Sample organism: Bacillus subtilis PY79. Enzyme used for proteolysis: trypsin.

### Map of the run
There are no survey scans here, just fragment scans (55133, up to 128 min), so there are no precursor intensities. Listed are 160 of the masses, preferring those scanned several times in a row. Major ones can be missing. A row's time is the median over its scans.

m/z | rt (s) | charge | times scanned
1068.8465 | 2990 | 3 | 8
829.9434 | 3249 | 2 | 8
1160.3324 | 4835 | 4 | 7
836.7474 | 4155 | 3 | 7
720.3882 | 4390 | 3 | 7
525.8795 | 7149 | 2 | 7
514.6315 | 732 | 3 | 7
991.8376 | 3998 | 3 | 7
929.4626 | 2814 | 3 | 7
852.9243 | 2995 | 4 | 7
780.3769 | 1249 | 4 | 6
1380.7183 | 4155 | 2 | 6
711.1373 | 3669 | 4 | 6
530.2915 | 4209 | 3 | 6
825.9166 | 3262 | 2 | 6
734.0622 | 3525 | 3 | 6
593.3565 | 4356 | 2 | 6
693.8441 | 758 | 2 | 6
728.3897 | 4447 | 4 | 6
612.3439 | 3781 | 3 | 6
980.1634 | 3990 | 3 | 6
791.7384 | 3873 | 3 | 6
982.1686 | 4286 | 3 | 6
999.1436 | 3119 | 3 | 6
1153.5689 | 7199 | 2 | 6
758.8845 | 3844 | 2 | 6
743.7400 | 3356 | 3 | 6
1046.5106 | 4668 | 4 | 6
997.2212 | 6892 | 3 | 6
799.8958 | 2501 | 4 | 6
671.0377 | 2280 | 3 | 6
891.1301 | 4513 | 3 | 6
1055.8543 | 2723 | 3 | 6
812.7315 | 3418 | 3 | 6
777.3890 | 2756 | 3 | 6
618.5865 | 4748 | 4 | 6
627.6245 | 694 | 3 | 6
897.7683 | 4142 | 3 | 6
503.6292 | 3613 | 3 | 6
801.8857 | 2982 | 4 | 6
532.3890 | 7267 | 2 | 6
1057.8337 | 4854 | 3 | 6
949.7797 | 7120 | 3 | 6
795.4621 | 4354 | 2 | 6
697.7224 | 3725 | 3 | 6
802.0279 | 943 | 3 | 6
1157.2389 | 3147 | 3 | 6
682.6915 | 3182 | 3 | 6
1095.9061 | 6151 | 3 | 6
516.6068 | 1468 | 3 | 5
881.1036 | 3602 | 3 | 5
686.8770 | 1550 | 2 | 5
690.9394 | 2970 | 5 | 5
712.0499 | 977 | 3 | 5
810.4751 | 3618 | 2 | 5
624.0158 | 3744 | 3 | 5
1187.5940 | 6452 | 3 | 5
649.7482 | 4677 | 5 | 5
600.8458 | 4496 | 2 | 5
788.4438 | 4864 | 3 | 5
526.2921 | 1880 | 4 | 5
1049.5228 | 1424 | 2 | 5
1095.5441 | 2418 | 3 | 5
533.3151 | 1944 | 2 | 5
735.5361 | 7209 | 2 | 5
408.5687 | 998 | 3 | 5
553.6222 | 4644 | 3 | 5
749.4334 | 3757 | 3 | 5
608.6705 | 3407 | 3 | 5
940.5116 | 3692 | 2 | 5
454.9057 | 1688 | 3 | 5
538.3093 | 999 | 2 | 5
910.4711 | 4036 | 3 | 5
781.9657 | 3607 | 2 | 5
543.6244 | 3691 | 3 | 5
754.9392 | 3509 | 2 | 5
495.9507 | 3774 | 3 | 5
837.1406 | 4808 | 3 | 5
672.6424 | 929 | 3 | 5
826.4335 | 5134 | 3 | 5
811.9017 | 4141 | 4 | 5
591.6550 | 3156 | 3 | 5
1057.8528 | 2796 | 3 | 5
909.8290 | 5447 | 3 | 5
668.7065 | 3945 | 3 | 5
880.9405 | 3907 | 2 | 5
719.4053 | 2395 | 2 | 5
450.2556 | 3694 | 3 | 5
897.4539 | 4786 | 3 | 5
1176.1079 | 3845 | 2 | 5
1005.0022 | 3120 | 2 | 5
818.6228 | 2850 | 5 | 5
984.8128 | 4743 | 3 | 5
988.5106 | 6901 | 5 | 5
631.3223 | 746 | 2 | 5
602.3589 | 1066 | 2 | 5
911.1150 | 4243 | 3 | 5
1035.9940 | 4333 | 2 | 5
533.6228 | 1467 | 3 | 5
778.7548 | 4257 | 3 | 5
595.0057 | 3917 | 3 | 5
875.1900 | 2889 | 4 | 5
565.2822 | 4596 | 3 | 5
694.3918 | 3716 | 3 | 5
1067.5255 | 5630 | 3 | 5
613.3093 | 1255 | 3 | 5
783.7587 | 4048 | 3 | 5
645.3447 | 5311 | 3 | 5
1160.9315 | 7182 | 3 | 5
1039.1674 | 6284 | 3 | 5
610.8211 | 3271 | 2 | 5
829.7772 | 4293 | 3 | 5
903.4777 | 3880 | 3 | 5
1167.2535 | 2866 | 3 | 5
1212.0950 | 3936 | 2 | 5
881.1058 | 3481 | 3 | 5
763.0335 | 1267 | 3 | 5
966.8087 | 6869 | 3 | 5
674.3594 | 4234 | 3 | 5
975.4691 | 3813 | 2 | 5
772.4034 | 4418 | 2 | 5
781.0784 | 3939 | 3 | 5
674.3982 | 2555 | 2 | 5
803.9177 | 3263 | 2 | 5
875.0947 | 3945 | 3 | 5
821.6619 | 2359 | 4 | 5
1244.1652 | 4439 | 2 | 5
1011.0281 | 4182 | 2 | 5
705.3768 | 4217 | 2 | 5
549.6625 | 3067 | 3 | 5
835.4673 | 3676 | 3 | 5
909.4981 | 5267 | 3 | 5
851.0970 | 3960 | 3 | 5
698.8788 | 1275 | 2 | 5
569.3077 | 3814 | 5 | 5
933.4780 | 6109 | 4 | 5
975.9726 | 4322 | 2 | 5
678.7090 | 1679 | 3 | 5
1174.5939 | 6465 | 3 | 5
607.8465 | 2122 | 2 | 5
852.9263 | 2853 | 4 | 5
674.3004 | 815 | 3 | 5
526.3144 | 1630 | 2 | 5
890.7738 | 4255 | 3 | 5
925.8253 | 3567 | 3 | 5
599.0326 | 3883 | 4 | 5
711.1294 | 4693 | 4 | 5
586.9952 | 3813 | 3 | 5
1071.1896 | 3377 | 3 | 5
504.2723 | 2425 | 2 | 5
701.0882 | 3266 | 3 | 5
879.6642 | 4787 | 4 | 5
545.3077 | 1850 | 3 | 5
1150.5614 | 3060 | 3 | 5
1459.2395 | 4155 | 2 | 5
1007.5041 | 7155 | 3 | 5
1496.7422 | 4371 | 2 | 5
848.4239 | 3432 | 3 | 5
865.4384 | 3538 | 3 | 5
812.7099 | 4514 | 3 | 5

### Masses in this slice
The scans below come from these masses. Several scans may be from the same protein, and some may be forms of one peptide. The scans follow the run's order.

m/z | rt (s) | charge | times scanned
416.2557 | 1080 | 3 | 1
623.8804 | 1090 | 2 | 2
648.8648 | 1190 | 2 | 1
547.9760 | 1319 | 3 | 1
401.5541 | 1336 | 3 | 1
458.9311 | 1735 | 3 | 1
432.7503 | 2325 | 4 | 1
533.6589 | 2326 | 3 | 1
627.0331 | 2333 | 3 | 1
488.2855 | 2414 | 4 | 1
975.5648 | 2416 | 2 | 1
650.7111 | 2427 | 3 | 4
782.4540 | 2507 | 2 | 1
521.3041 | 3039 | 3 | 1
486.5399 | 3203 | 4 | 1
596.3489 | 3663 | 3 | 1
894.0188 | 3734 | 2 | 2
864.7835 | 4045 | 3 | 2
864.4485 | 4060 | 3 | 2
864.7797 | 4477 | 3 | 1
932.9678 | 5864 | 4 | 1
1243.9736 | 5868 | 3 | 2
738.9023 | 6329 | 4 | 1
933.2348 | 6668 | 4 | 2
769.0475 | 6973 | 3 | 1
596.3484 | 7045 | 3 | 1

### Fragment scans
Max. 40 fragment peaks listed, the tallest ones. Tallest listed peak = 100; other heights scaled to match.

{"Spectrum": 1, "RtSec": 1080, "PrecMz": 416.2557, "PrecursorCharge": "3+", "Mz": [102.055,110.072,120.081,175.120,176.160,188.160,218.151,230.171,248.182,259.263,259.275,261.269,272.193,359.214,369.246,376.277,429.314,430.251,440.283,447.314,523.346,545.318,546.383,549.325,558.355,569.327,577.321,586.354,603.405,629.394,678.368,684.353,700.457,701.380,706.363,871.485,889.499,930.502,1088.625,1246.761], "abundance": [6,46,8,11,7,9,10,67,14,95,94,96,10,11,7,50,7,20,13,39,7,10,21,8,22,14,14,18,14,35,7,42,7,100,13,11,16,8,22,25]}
Candidate: [+229.1629]-RAEDVAK[+229.1629]
Reliability: 99%
Explained peaks: 102.055 imm(E), 230.171 tag ion, 376.277 y1, 429.314 a2, 440.283 b2-NH3, 447.314 y2, 546.383 y3, 558.355 a3, 569.327 b3-NH3, 586.354 b3, 684.353 b4-NH3, 701.380 b4, 871.485 b6, 1246.761 p

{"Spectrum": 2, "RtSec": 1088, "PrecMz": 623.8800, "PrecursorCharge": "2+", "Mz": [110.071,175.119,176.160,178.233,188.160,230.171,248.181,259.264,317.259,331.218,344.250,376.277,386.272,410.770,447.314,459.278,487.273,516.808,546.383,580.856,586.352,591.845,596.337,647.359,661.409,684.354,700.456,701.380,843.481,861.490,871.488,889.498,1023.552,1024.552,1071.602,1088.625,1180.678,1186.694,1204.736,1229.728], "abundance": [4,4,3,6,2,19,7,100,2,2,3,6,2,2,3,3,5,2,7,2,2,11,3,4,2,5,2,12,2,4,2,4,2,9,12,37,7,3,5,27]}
Same neutral mass as scan 1, in a different charge state and at about the same time. Recurring here: scan 1's b3, b4, b6, y1, y2 and y3.
Candidate: [+229.1629]-RAEDVAK[+229.1629]
Reliability: 90%
Explained peaks: 230.171 tag ion, 376.277 y1, 386.272 b1, 447.314 y2, 546.383 y3, 586.352 b3, 661.409 y4, 684.354 b4-NH3, 701.380 b4, 843.481 y6-H2O, 861.490 y6, 871.488 b6

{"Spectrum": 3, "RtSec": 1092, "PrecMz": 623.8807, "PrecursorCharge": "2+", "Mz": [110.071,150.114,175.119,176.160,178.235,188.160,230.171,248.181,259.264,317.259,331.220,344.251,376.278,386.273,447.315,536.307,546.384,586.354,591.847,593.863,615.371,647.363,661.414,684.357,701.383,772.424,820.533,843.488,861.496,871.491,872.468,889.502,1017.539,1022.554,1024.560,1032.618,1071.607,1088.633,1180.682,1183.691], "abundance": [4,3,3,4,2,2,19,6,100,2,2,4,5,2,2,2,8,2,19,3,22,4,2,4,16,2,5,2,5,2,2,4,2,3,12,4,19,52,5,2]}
The same precursor as scan 2 and at about the same time. Shared peaks include scan 2's b3, b4, b6, y1, y2, y3, y4 and y6.
Candidate: [+229.1629]-RAEDVAK[+229.1629]
Reliability: 99%
Explained peaks: 230.171 tag ion, 376.278 y1, 386.273 b1, 447.315 y2, 546.384 y3, 586.354 b3, 615.371 p-NH3++, 661.414 y4, 684.357 b4-NH3, 701.383 b4, 843.488 y6-H2O, 861.496 y6, 871.491 b6

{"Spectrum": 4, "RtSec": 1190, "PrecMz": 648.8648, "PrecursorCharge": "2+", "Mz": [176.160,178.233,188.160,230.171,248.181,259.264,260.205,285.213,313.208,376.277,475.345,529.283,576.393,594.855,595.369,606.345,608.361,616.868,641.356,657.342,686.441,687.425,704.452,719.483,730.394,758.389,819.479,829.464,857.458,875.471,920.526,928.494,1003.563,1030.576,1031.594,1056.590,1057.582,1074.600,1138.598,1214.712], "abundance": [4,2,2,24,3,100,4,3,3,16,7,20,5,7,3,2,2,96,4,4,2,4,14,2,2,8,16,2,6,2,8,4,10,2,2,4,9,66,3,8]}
Candidate: [+229.1629]-M[+15.9949]TDQTVK[+229.1629]
Reliability: 90%
Explained peaks: 230.171 tag ion, 376.277 y1, 475.345 y2, 529.283 b3-CH4SO, 576.393 y3, 616.868 p-CH4SO++, 657.342 b4-CH4SO, 686.441 y4-H2O, 687.425 y4-NH3, 704.452 y4, 758.389 b5-CH4SO, 819.479 y5, 857.458 b6-CH4SO, 920.526 y6

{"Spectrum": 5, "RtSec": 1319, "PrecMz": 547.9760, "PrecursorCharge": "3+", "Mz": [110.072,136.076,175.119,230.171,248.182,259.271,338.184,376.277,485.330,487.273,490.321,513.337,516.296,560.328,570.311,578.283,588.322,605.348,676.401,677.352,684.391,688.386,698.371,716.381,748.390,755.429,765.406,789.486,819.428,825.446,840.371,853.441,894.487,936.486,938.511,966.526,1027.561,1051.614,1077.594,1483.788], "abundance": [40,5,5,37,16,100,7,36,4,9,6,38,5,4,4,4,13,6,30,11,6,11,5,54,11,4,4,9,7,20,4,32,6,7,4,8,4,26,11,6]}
Candidate: [+229.1629]-EQTQHLYHK[+229.1629]
Reliability: 99%
Explained peaks: 110.072 imm(H), 136.076 imm(Y), 230.171 tag ion, 376.277 y1, 487.273 b2, 513.337 y2, 560.328 a3, 570.311 b3-H2O, 588.322 b3, 676.401 y3, 688.386 a4, 698.371 b4-H2O, 716.381 b4, 789.486 y4, 825.446 a5, 853.441 b5, 966.526 b6

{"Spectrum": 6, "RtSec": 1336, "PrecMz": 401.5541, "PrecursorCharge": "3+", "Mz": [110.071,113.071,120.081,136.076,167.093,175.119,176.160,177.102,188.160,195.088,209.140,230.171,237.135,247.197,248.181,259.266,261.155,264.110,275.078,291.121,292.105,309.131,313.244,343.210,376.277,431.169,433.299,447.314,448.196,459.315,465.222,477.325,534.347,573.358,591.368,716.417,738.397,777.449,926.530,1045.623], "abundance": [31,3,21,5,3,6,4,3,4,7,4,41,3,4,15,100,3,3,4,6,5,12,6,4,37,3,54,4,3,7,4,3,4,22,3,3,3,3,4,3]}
Candidate: NGHVGFGTGK[+229.1629]
Reliability: 99%
Explained peaks: 110.071 imm(H), 120.081 imm(F), 167.093 GH-CO internal, 195.088 GH internal, 209.140 HV-CO internal, 230.171 tag ion, 237.135 HV internal, 291.121 b3-H2O, 292.105 b3-NH3, 309.131 b3, 376.277 y1, 433.299 y2, 448.196 b5-NH3, 465.222 b5, 534.347 y3, 573.358 y4-H2O, 591.368 y4, 777.449 y6-H2O

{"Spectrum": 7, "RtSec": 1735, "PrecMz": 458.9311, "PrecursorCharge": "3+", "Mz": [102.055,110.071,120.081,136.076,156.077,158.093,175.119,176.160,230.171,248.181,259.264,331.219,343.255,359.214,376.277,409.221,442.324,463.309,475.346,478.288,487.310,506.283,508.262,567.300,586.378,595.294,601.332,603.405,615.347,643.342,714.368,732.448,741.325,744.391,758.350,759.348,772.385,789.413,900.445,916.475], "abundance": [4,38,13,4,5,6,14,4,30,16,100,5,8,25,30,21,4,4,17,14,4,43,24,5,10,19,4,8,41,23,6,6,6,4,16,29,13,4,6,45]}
Candidate: [+229.1629]-EFHEQVK[+229.1629]
Reliability: 99%
Explained peaks: 102.055 imm(E), 110.071 imm(H), 120.081 imm(F), 230.171 tag ion, 331.219 a1, 359.214 b1, 376.277 y1, 475.346 y2, 478.288 a2, 506.283 b2, 586.378 y3-NH3, 603.405 y3, 615.347 a3, 643.342 b3, 732.448 y4, 744.391 a4, 772.385 b4, 900.445 b5

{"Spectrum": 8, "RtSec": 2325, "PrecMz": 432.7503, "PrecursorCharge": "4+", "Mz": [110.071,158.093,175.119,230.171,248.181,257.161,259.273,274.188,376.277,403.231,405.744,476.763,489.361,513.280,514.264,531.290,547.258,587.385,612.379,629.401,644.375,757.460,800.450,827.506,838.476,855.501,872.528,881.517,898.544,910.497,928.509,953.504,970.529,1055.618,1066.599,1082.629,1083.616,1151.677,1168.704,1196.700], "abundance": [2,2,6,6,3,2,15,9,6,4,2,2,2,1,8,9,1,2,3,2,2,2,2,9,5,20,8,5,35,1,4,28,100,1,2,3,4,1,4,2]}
Candidate: [+229.1629]-SRRPEDIIQEVR picked at isotope +1
Reliability: 99%
Explained peaks: 158.093 y1-NH3, 175.119 y1, 230.171 tag ion, 257.161 y2-NH3, 274.188 y2, 403.231 y3, 476.763 b6-H2O++, 513.280 y4-H2O, 514.264 y4-NH3, 531.290 y4, 612.379 b3-NH3, 629.401 b3, 644.375 y5, 757.460 y6, 827.506 a5, 838.476 b5-NH3, 855.501 b5, 953.504 b6-NH3, 970.529 b6, 1055.618 a7, 1083.616 b7, 1168.704 a8, 1196.700 b8

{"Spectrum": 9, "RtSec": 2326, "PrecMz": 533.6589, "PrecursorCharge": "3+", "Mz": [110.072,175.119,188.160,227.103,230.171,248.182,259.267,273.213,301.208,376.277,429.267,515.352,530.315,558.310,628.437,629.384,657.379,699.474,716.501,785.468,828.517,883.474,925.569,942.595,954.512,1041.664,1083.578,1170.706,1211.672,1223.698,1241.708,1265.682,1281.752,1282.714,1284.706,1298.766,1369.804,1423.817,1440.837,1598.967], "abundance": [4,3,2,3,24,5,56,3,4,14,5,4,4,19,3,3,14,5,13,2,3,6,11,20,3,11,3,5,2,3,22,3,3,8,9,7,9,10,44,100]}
Candidate: [+229.1629]-AQEVPEAIRK[+229.1629]
Reliability: 99%
Explained peaks: 230.171 tag ion, 273.213 a1, 301.208 b1, 376.277 y1, 429.267 b2, 515.352 y2-NH3, 530.315 a3, 558.310 b3, 628.437 y3-NH3, 629.384 a4, 657.379 b4, 699.474 y4-NH3, 716.501 y4, 828.517 y5-NH3, 883.474 b6, 925.569 y6-NH3, 942.595 y6, 954.512 b7, 1041.664 y7, 1170.706 y8, 1223.698 b9, 1298.766 y9, 1598.967 p

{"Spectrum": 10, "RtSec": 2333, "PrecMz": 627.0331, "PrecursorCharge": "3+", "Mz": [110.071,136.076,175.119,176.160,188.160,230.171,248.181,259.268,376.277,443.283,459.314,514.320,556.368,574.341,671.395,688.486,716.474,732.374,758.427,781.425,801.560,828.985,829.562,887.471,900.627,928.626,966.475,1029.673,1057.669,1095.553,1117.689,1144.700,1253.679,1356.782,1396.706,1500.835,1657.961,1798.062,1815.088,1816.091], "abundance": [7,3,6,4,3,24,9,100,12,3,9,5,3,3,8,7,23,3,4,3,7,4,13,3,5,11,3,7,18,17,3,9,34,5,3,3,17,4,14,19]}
Candidate: [+229.1629]-K[+229.1629]EIVESPDM[+15.9949]K[+229.1629]
Reliability: 99%
Explained peaks: 230.171 tag ion, 376.277 y1, 459.314 y2-CH4SO, 574.341 y3-CH4SO, 671.395 y4-CH4SO, 716.474 b2, 758.427 y5-CH4SO, 801.560 a3, 829.562 b3, 887.471 y6-CH4SO, 900.627 a4, 928.626 b4, 1029.673 a5, 1057.669 b5, 1144.700 b6, 1356.782 b8

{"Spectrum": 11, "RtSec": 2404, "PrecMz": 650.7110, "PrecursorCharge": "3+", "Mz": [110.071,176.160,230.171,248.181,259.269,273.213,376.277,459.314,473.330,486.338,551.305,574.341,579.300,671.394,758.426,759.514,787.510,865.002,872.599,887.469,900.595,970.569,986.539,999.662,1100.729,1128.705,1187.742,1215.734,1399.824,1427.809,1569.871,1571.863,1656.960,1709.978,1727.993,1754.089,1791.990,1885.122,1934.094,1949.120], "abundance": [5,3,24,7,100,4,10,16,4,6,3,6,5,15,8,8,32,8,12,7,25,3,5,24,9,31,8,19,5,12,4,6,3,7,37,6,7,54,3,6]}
Relative to scan 10, this peptide measures about 71.03 Da heavier. The peaks in common include that scan's y1. Moved by the same mass: scan 10's b2 to 787.510 (b3 here), b3 to 900.595 (b4 here), b4 to 999.662 (b5 here), b5 to 1128.705 (b6 here), b6 to 1215.734 (b7 here).
Candidate: [+229.1629]-AK[+229.1629]EIVESPDM[+15.9949]K[+229.1629]
Reliability: 99%
Explained peaks: 230.171 tag ion, 273.213 a1, 376.277 y1, 459.314 y2-CH4SO, 574.341 y3-CH4SO, 671.394 y4-CH4SO, 758.426 y5-CH4SO, 759.514 a3, 787.510 b3, 872.599 a4, 887.469 y6-CH4SO, 900.595 b4, 986.539 y7-CH4SO, 999.662 b5, 1128.705 b6, 1187.742 a7, 1215.734 b7, 1399.824 a9, 1427.809 b9

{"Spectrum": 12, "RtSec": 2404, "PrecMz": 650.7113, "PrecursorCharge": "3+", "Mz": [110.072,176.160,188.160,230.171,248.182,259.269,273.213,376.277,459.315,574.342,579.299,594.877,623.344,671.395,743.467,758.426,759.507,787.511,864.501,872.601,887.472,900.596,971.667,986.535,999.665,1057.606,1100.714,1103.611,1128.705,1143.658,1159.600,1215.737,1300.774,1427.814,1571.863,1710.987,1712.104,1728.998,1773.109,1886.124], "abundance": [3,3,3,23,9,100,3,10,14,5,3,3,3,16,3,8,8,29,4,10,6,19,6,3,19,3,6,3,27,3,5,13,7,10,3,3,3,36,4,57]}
The same precursor as scan 11 and at about the same time. Recurring here: that scan's b3, b4, b5, b6, b7, b9 and y1.
Candidate: [+229.1629]-AK[+229.1629]EIVESPDM[+15.9949]K[+229.1629]
Reliability: 99%
Explained peaks: 230.171 tag ion, 273.213 a1, 376.277 y1, 459.315 y2-CH4SO, 574.342 y3-CH4SO, 671.395 y4-CH4SO, 758.426 y5-CH4SO, 787.511 b3, 872.601 a4, 887.472 y6-CH4SO, 900.596 b4, 971.667 a5, 986.535 y7-CH4SO, 999.665 b5, 1100.714 a6, 1128.705 b6, 1215.737 b7, 1427.814 b9

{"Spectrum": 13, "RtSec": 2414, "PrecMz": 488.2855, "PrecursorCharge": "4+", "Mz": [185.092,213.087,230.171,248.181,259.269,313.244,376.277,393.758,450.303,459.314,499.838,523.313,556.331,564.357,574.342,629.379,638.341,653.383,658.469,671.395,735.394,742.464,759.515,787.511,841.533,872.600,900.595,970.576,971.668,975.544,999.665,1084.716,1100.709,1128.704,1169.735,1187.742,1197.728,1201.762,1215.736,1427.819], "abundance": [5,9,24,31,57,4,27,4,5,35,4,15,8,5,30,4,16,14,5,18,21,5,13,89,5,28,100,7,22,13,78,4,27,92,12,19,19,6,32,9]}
Same neutral mass as scan 12, in a different charge state and at about the same time. Recurring here: scan 12's b3, b4, b5, b6, b7, b9 and y1.
Candidate: [+229.1629]-AK[+229.1629]EIVESPDM[+15.9949]K[+229.1629]
Reliability: 99%
Explained peaks: 185.092 SP internal, 213.087 PD internal, 230.171 tag ion, 376.277 y1, 459.314 y2-CH4SO, 523.313 y2, 574.342 y3-CH4SO, 638.341 y3, 658.469 b2, 671.395 y4-CH4SO, 735.394 y4, 759.515 a3, 787.511 b3, 872.600 a4, 900.595 b4, 971.668 a5, 999.665 b5, 1100.709 a6, 1128.704 b6, 1187.742 a7, 1197.728 b7-H2O, 1215.736 b7, 1427.819 b9

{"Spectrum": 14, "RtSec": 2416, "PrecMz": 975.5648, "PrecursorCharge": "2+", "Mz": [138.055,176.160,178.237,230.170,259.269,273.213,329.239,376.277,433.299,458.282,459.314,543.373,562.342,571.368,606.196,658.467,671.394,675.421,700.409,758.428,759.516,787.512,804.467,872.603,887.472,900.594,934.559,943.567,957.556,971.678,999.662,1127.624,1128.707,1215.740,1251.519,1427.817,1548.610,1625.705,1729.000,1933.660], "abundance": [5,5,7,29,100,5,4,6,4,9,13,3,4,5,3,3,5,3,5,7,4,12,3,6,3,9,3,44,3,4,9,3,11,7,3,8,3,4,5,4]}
The same neutral mass as scan 13, at another charge and at about the same time. The peaks in common include scan 13's b2, b3, b4, b5, b6, b7, b9 and y1.
Candidate: [+229.1629]-AK[+229.1629]EIVESPDM[+15.9949]K[+229.1629]
Reliability: 99%
Explained peaks: 230.170 tag ion, 273.213 a1, 376.277 y1, 459.314 y2-CH4SO, 658.467 b2, 671.394 y4-CH4SO, 758.428 y5-CH4SO, 759.516 a3, 787.512 b3, 872.603 a4, 887.472 y6-CH4SO, 900.594 b4, 943.567 p-CH4SO++, 999.662 b5, 1128.707 b6, 1215.740 b7, 1427.817 b9

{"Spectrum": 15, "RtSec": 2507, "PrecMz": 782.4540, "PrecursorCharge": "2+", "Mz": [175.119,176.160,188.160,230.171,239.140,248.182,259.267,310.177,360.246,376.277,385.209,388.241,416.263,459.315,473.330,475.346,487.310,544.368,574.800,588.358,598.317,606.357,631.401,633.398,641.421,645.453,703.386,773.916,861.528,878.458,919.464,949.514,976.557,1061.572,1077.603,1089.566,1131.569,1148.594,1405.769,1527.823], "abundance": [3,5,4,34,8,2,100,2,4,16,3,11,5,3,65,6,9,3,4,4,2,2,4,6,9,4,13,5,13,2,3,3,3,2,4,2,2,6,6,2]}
Candidate: [+229.1629]-SAVTDSEGIVK[+229.1629]
Reliability: 99%
Explained peaks: 230.171 tag ion, 360.246 a2, 376.277 y1, 388.241 b2, 459.315 a3, 475.346 y2, 487.310 b3, 588.358 b4, 645.453 y4, 703.386 b5, 861.528 y6, 919.464 b7, 976.557 y7, 1061.572 a9, 1077.603 y8, 1089.566 b9

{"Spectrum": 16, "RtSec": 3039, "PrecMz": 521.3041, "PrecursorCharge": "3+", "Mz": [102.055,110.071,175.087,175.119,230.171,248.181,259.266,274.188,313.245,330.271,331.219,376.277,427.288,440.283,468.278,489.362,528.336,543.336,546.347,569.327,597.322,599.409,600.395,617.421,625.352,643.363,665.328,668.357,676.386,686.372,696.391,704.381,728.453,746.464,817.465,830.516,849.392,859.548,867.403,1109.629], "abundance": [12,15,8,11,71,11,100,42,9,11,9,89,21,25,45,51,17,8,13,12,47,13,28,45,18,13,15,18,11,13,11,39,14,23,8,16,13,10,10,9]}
Candidate: no reliable match

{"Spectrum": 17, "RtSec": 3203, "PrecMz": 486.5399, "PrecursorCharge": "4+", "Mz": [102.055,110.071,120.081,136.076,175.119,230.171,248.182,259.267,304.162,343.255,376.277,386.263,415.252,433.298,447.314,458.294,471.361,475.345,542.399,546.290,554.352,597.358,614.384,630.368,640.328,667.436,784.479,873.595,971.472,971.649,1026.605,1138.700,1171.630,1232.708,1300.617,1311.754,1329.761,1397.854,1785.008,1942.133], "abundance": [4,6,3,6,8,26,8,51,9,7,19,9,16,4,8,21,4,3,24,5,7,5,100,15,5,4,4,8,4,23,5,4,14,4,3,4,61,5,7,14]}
Candidate: [+229.1629]-RIDPSK[+229.1629]LELEER
Reliability: 90%
Explained peaks: 102.055 imm(E), 175.119 y1, 230.171 tag ion, 304.162 y2, 471.361 a2, 546.290 y4, 597.358 b3-NH3, 614.384 b3, 784.479 PSK[+229.1629]LE internal, 1138.700 b6-NH3, 1232.708 y8, 1311.754 y9-H2O, 1329.761 y9, 1397.854 b8

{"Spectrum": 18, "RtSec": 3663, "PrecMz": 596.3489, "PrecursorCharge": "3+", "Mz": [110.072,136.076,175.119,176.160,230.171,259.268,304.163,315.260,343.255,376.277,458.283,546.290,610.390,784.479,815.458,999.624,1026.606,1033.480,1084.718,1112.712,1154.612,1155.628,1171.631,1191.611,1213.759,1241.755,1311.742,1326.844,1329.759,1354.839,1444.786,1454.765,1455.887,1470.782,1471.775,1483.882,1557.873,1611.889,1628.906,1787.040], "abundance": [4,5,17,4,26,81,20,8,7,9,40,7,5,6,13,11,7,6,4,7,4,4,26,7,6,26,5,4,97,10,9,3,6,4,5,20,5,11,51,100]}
Relative to scan 17, the neutral mass is about 156.11 Da lighter. Recurring here: scan 17's y1, y2, y4 and y9. Shifted by that mass: that scan's b3 to 458.283 (b2 here), b8 to 1241.755 (b7 here).
Candidate: [+229.1629]-IDPSK[+229.1629]LELEER
Reliability: 99%
Explained peaks: 175.119 y1, 230.171 tag ion, 304.163 y2, 315.260 a1, 343.255 b1, 458.283 b2, 546.290 y4, 784.479 PSK[+229.1629]LE internal, 999.624 b5, 1084.718 a6, 1112.712 b6, 1213.759 a7, 1241.755 b7, 1311.742 y9-H2O, 1326.844 a8, 1329.759 y9, 1354.839 b8, 1444.786 y10, 1455.887 a9, 1483.882 b9, 1787.040 p

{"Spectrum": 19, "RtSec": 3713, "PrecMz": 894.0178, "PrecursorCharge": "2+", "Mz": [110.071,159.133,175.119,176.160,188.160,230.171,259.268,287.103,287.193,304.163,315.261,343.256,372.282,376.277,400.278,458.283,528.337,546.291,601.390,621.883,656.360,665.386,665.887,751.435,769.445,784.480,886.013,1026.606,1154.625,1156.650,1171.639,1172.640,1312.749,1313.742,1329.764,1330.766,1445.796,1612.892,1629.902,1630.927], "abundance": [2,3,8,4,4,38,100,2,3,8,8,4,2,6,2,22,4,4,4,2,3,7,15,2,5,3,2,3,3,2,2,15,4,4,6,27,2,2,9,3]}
Same neutral mass as scan 18, at another charge. The peaks in common include that scan's b1, b2, y1, y2, y4 and y9.
Candidate: [+229.1629]-IDPSK[+229.1629]LELEER
Reliability: 99%
Explained peaks: 175.119 y1, 230.171 tag ion, 304.163 y2, 315.261 a1, 343.256 b1, 458.283 b2, 546.291 y4, 665.386 y9++, 784.480 PSK[+229.1629]LE internal, 1329.764 y9

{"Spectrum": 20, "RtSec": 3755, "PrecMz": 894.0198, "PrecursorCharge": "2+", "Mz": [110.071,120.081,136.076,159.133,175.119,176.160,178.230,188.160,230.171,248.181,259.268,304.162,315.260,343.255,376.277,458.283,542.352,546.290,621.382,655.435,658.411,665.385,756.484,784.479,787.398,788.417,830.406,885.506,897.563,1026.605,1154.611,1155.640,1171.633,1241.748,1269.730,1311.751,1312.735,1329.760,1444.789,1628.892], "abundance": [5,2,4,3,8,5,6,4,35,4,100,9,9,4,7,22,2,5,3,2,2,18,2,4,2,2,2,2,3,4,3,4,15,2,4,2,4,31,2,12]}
The same neutral mass as scan 18, at another charge, but 2 min later. The peaks in common include that scan's b1, b2, b7, y1, y2, y4, y9 and y10.
Candidate: [+229.1629]-IDPSK[+229.1629]LELEER
Reliability: 99%
Explained peaks: 175.119 y1, 230.171 tag ion, 304.162 y2, 315.260 a1, 343.255 b1, 458.283 b2, 542.352 PSK[+229.1629] internal, 546.290 y4, 621.382 b7++, 655.435 PSK[+229.1629]L internal, 665.385 y9++, 784.479 PSK[+229.1629]LE internal, 788.417 y6, 885.506 p-NH3++, 897.563 PSK[+229.1629]LEL internal, 1241.748 b7, 1311.751 y9-H2O, 1312.735 y9-NH3, 1329.760 y9, 1444.789 y10

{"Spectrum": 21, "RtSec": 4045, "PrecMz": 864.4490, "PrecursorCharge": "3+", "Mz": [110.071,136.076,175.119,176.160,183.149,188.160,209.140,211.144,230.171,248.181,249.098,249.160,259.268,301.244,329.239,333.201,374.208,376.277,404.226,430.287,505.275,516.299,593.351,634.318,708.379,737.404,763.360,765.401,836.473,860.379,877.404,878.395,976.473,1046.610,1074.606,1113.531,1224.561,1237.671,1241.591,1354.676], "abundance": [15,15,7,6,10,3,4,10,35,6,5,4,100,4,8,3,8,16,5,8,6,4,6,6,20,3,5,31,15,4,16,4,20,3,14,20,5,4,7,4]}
Candidate: [+229.1629]-VTYN[+0.9840]GVPIYIQHVNEETGTAR
Reliability: 99%
Explained peaks: 110.071 imm(H), 136.076 imm(Y), 175.119 y1, 183.149 PI-CO internal, 211.144 PI internal, 230.171 tag ion, 301.244 a1, 329.239 b1, 374.208 PIY internal, 404.226 y4, 430.287 b2, 505.275 y5, 593.351 b3, 634.318 y6, 708.379 b4, 737.404 a5, 763.360 y7, 765.401 b5, 860.379 y8-NH3, 877.404 y8, 976.473 y9, 1046.610 a8, 1074.606 b8, 1113.531 y10, 1224.561 y11-NH3, 1237.671 b9, 1241.591 y11, 1354.676 y12

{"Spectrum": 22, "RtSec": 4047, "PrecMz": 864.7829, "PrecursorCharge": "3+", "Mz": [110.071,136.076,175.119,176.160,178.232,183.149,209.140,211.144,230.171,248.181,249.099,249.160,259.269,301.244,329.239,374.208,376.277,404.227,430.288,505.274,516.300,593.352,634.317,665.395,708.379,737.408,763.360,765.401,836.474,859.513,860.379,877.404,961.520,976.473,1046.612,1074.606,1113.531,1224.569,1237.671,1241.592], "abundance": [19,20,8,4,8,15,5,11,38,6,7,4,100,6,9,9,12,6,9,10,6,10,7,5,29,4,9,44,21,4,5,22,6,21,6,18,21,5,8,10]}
Candidate: [+229.1629]-VTYN[+0.9840]GVPIYIQHVNEETGTAR picked at isotope +1
Reliability: 90%
Explained peaks: 110.071 imm(H), 136.076 imm(Y), 175.119 y1, 183.149 PI-CO internal, 211.144 PI internal, 230.171 tag ion, 301.244 a1, 329.239 b1, 374.208 PIY internal, 404.227 y4, 430.288 b2, 505.274 y5, 593.352 b3, 634.317 y6, 708.379 b4, 737.408 a5, 763.360 y7, 765.401 b5, 860.379 y8-NH3, 877.404 y8, 961.520 b7, 976.473 y9, 1046.612 a8, 1074.606 b8, 1113.531 y10, 1224.569 y11-NH3, 1237.671 b9, 1241.592 y11

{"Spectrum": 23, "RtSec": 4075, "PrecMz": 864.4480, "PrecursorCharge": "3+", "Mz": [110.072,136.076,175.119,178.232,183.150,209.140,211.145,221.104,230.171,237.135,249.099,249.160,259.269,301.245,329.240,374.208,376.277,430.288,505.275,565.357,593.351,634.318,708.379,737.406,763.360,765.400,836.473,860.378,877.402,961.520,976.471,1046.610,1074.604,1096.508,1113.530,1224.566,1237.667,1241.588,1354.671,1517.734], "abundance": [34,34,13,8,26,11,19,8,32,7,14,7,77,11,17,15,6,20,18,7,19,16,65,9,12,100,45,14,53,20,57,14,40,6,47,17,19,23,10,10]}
Same precursor as scan 21 and at about the same time. Recurring here: scan 21's y5, y6, y7, y8, y9, y10, y11 and y12.
Candidate: [+229.1629]-VTYN[+0.9840]GVPIYIQHVNEETGTAR
Reliability: 98%
Explained peaks: 110.072 imm(H), 136.076 imm(Y), 175.119 y1, 183.150 PI-CO internal, 209.140 HV-CO internal, 211.145 PI internal, 230.171 tag ion, 237.135 HV internal, 301.245 a1, 329.240 b1, 374.208 PIY internal, 430.288 b2, 505.275 y5, 565.357 a3, 593.351 b3, 634.318 y6, 708.379 b4, 737.406 a5, 763.360 y7, 765.400 b5, 860.378 y8-NH3, 877.402 y8, 961.520 b7, 976.471 y9, 1046.610 a8, 1074.604 b8, 1096.508 y10-NH3, 1113.530 y10, 1224.566 y11-NH3, 1237.667 b9, 1241.588 y11, 1354.671 y12, 1517.734 y13

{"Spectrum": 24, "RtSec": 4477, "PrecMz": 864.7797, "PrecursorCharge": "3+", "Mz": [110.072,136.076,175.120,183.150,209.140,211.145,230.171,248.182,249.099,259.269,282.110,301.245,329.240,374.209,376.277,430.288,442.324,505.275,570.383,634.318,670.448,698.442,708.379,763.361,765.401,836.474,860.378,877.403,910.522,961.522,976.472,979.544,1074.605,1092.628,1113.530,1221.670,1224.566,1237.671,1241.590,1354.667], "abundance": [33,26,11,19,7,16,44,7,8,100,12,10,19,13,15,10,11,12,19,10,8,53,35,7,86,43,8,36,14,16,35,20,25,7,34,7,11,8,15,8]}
Candidate: [+229.1629]-VTYN[+0.9840]GVPIYIQHVNEETGTAR picked at isotope +1
Reliability: 90%
Explained peaks: 110.072 imm(H), 136.076 imm(Y), 175.120 y1, 183.150 PI-CO internal, 211.145 PI internal, 230.171 tag ion, 301.245 a1, 329.240 b1, 374.209 PIY internal, 430.288 b2, 505.275 y5, 634.318 y6, 708.379 b4, 763.361 y7, 765.401 b5, 860.378 y8-NH3, 877.403 y8, 961.522 b7, 976.472 y9, 1074.605 b8, 1113.530 y10, 1224.566 y11-NH3, 1237.671 b9, 1241.590 y11, 1354.667 y12

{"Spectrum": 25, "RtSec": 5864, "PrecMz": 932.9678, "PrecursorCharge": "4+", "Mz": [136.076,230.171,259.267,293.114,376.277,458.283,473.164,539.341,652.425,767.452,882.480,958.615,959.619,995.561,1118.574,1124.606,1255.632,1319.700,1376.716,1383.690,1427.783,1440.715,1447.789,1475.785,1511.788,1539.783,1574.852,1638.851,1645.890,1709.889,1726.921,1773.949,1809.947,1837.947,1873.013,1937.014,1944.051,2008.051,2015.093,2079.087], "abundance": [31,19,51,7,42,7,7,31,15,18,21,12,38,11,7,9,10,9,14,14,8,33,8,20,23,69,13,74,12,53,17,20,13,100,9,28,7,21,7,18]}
Candidate: [+229.1629]-LDQM[+15.9949]VTGQHQGVVAQVAAYEYAELDDLYK[+229.1629]
Reliability: 90%
Explained peaks: 136.076 imm(Y), 230.171 tag ion, 293.114 YE internal, 376.277 y1, 458.283 b2, 539.341 y2, 652.425 y3, 767.452 y4, 882.480 y5, 995.561 y6, 1118.574 b8, 1124.606 y7, 1255.632 b9, 1319.700 b10-CH4SO, 1376.716 b11-CH4SO, 1383.690 b10, 1440.715 b11, 1475.785 b12-CH4SO, 1511.788 a12, 1539.783 b12, 1574.852 b13-CH4SO, 1638.851 b13, 1645.890 b14-CH4SO, 1709.889 b14, 1773.949 b15-CH4SO, 1809.947 a15, 1837.947 b15, 1873.013 b16-CH4SO, 1937.014 b16, 1944.051 b17-CH4SO, 2008.051 b17, 2015.093 b18-CH4SO, 2079.087 b18

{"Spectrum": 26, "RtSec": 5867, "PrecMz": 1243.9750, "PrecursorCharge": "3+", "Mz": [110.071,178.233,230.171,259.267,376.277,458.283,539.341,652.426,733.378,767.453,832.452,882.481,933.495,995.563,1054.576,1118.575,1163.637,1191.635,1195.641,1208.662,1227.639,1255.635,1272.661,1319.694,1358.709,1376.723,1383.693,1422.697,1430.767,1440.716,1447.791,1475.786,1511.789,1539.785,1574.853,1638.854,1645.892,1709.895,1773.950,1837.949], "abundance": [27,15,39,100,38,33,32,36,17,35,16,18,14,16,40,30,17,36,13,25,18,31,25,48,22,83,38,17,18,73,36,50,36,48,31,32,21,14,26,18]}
Candidate: [+229.1629]-LDQM[+15.9949]VTGQHQGVVAQVAAYEYAELDDLYK[+229.1629] picked at isotope +1
Reliability: 99%
Explained peaks: 110.071 imm(H), 230.171 tag ion, 376.277 y1, 458.283 b2, 539.341 y2, 652.426 y3, 733.378 b4, 767.453 y4, 832.452 b5, 882.481 y5, 933.495 b6, 995.563 y6, 1054.576 b8-CH4SO, 1118.575 b8, 1191.635 b9-CH4SO, 1195.641 y8, 1227.639 a9, 1255.635 b9, 1319.694 b10-CH4SO, 1358.709 y9, 1376.723 b11-CH4SO, 1383.693 b10, 1422.697 b11-H2O, 1440.716 b11, 1475.786 b12-CH4SO, 1511.789 a12, 1539.785 b12, 1574.853 b13-CH4SO, 1638.854 b13, 1645.892 b14-CH4SO, 1709.895 b14, 1773.950 b15-CH4SO, 1837.949 b15

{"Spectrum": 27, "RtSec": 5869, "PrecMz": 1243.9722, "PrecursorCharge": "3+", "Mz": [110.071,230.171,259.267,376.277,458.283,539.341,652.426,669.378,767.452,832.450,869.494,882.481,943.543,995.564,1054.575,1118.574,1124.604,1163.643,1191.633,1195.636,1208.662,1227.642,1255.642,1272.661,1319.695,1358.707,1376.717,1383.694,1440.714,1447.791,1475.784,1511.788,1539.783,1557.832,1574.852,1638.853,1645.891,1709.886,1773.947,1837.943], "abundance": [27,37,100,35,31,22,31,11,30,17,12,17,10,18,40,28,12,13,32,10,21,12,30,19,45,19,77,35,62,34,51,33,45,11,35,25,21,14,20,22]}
Candidate: [+229.1629]-LDQM[+15.9949]VTGQHQGVVAQVAAYEYAELDDLYK[+229.1629] picked at isotope +1
Reliability: 99%
Explained peaks: 110.071 imm(H), 230.171 tag ion, 376.277 y1, 458.283 b2, 539.341 y2, 652.426 y3, 669.378 b4-CH4SO, 767.452 y4, 832.450 b5, 869.494 b6-CH4SO, 882.481 y5, 995.564 y6, 1054.575 b8-CH4SO, 1118.574 b8, 1124.604 y7, 1191.633 b9-CH4SO, 1195.636 y8, 1227.642 a9, 1255.642 b9, 1319.695 b10-CH4SO, 1358.707 y9, 1376.717 b11-CH4SO, 1383.694 b10, 1440.714 b11, 1475.784 b12-CH4SO, 1511.788 a12, 1539.783 b12, 1574.852 b13-CH4SO, 1638.853 b13, 1645.891 b14-CH4SO, 1709.886 b14, 1773.947 b15-CH4SO, 1837.943 b15

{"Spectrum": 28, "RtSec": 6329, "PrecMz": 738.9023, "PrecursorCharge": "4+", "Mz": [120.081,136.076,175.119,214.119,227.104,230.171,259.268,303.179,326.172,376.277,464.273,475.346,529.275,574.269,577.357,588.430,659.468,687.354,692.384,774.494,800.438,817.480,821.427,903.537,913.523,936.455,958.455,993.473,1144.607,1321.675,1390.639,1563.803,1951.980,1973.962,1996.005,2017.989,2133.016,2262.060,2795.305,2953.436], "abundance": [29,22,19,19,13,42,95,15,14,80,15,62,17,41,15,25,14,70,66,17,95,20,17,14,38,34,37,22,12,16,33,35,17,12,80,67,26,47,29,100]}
Candidate: no confident match

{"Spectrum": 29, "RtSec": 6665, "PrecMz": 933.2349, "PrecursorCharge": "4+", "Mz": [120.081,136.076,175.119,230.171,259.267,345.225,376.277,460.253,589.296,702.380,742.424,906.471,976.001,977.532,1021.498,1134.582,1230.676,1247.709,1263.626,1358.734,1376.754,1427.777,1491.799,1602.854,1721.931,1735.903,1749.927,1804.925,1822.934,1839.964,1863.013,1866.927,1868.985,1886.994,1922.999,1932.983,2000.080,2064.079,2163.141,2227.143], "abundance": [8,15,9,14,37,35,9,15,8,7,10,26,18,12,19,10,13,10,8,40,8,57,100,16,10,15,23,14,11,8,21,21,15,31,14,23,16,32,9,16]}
Candidate: [+229.1629]-AAEEK[+229.1629]NEQPFFLILDELEDPHNLGSIM[+15.9949]R
Reliability: 60%
Explained peaks: 120.081 imm(F), 175.119 y1, 230.171 tag ion, 742.424 y7-CH4SO, 1230.676 b7, 1358.734 b8, 1602.854 b10, 1721.931 a11, 1749.927 b11, 1863.013 b12, 2064.079 y18-CH4SO

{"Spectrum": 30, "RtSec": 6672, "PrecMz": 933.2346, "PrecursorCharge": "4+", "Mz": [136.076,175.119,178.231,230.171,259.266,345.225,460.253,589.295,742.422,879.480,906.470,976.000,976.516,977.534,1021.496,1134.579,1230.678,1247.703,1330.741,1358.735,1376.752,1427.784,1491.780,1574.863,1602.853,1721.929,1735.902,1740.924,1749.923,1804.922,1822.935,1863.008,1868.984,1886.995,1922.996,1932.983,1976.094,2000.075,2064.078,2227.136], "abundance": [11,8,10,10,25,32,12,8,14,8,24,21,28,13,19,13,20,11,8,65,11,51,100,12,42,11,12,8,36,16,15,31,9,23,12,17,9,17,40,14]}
Candidate: [+229.1629]-AAEEK[+229.1629]NEQPFFLILDELEDPHNLGSIM[+15.9949]R
Reliability: 90%
Explained peaks: 175.119 y1, 230.171 tag ion, 742.422 y7-CH4SO, 879.480 y8-CH4SO, 1230.678 b7, 1330.741 a8, 1358.735 b8, 1574.863 a10, 1602.853 b10, 1721.929 a11, 1749.923 b11, 1863.008 b12, 1976.094 b13
Further peaks fit a co-eluting peptide: [+229.1629]-LM[+15.9949]AEAEK[+229.1629]EDPFSQLYLQEIDGFIEDGLR (4+, m/z 933.48): 345.225 y3, 460.253 y4, 589.295 y5, 906.470 y8, 1021.496 y9, 1134.579 y10, 1247.703 b7, 1376.752 b8, 1491.780 b9, 1735.902 b11, 1822.935 b12, 2064.078 b14, 2227.136 b15

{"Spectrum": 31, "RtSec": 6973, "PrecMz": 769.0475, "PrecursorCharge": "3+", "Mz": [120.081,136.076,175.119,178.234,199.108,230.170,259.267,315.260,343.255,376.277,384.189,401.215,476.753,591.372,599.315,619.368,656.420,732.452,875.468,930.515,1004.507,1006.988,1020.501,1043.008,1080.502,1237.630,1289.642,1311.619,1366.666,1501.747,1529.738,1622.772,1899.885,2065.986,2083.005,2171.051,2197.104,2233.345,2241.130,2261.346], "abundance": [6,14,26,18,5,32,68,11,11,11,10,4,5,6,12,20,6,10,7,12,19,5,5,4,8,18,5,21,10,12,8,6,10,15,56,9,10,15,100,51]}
Candidate: none found

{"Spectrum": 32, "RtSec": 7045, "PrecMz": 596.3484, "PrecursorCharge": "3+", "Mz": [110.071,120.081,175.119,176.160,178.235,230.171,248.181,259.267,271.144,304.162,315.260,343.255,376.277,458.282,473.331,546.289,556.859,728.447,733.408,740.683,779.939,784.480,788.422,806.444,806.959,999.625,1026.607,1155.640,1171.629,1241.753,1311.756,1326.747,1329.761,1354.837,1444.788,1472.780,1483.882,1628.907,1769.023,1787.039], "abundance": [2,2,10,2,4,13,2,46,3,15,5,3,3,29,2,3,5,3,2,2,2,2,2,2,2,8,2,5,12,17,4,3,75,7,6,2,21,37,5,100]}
The same precursor as scan 18, but 56 min later. Shared peaks include that scan's b7, b8, b9, y1, y2, y4, y9 and y10.
Candidate: [+229.1629]-IDPSK[+229.1629]LELEER
Reliability: 99%
Explained peaks: 175.119 y1, 230.171 tag ion, 304.162 y2, 315.260 a1, 343.255 b1, 458.282 b2, 546.289 y4, 556.859 b6++, 784.480 PSK[+229.1629]LE internal, 788.422 y6, 806.959 b10++, 999.625 b5, 1241.753 b7, 1311.756 y9-H2O, 1329.761 y9, 1354.837 b8, 1444.788 y10, 1483.882 b9, 1787.039 p

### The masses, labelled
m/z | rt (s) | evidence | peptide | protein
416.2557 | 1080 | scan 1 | [+229.1629]-RAEDVAK[+229.1629] | rpsE
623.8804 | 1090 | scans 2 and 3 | [+229.1629]-RAEDVAK[+229.1629] | rpsE
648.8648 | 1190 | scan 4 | [+229.1629]-M[+15.9949]TDQTVK[+229.1629] | yocK
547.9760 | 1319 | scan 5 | [+229.1629]-EQTQHLYHK[+229.1629] | yocK
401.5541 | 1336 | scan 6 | NGHVGFGTGK[+229.1629] | rpsE
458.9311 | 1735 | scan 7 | [+229.1629]-EFHEQVK[+229.1629] | yocK
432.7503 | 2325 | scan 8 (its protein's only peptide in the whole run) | [+229.1629]-SRRPEDIIQEVR picked at isotope +1 | miaB (rests on one peptide)
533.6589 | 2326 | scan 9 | [+229.1629]-AQEVPEAIRK[+229.1629] | rpsE
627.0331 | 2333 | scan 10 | [+229.1629]-K[+229.1629]EIVESPDM[+15.9949]K[+229.1629] | sspH
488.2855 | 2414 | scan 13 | [+229.1629]-AK[+229.1629]EIVESPDM[+15.9949]K[+229.1629] | sspH
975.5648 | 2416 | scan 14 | [+229.1629]-AK[+229.1629]EIVESPDM[+15.9949]K[+229.1629] | sspH
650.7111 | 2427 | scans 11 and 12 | [+229.1629]-AK[+229.1629]EIVESPDM[+15.9949]K[+229.1629] | sspH
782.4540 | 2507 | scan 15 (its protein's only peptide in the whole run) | [+229.1629]-SAVTDSEGIVK[+229.1629] | trpS (rests on one peptide)
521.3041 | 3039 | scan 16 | unknown | -
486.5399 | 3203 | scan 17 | [+229.1629]-RIDPSK[+229.1629]LELEER | rpsE
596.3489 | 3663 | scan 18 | [+229.1629]-IDPSK[+229.1629]LELEER | rpsE
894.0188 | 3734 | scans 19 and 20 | [+229.1629]-IDPSK[+229.1629]LELEER | rpsE
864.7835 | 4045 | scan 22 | [+229.1629]-VTYN[+0.9840]GVPIYIQHVNEETGTAR picked at isotope +1 | sspH
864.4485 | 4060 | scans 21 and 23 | [+229.1629]-VTYN[+0.9840]GVPIYIQHVNEETGTAR | sspH
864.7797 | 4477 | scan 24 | [+229.1629]-VTYN[+0.9840]GVPIYIQHVNEETGTAR picked at isotope +1 | sspH
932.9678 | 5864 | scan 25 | [+229.1629]-LDQM[+15.9949]VTGQHQGVVAQVAAYEYAELDDLYK[+229.1629] | yacO
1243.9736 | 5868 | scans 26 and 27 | [+229.1629]-LDQM[+15.9949]VTGQHQGVVAQVAAYEYAELDDLYK[+229.1629] picked at isotope +1 | yacO
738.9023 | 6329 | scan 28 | unknown | -
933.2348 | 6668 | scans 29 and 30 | [+229.1629]-AAEEK[+229.1629]NEQPFFLILDELEDPHNLGSIM[+15.9949]R | yacO
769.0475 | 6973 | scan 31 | unknown | -
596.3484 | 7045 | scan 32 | [+229.1629]-IDPSK[+229.1629]LELEER | rpsE

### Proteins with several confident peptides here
- Scans 1, 2, 3, 6, 9, 17, 18, 19, 20 and 32: 5 peptides of Small ribosomal subunit protein uS5 (rpsE, P21467). These scans cover residues 3-14, 43-62 and 149-155 of its 166 residues.
- Scans 4, 5 and 7: 3 peptides of General stress protein 16O (yocK, P80872). These scans cover residues 6-14, 58-64 and 131-137 of its 163 residues.
- Scans 10, 11, 12, 13, 14, 21, 22, 23 and 24: 3 peptides of Small, acid-soluble spore protein H (sspH, O31552). These scans cover residues 6-16 and 18-38 of its 59 residues.
- Scans 25, 26, 27 and 30: 2 peptides of Putative TrmH family tRNA/rRNA methyltransferase YacO (yacO, Q06753). These scans cover residues 60-116 of its 249 residues. Scan 29 may belong here too.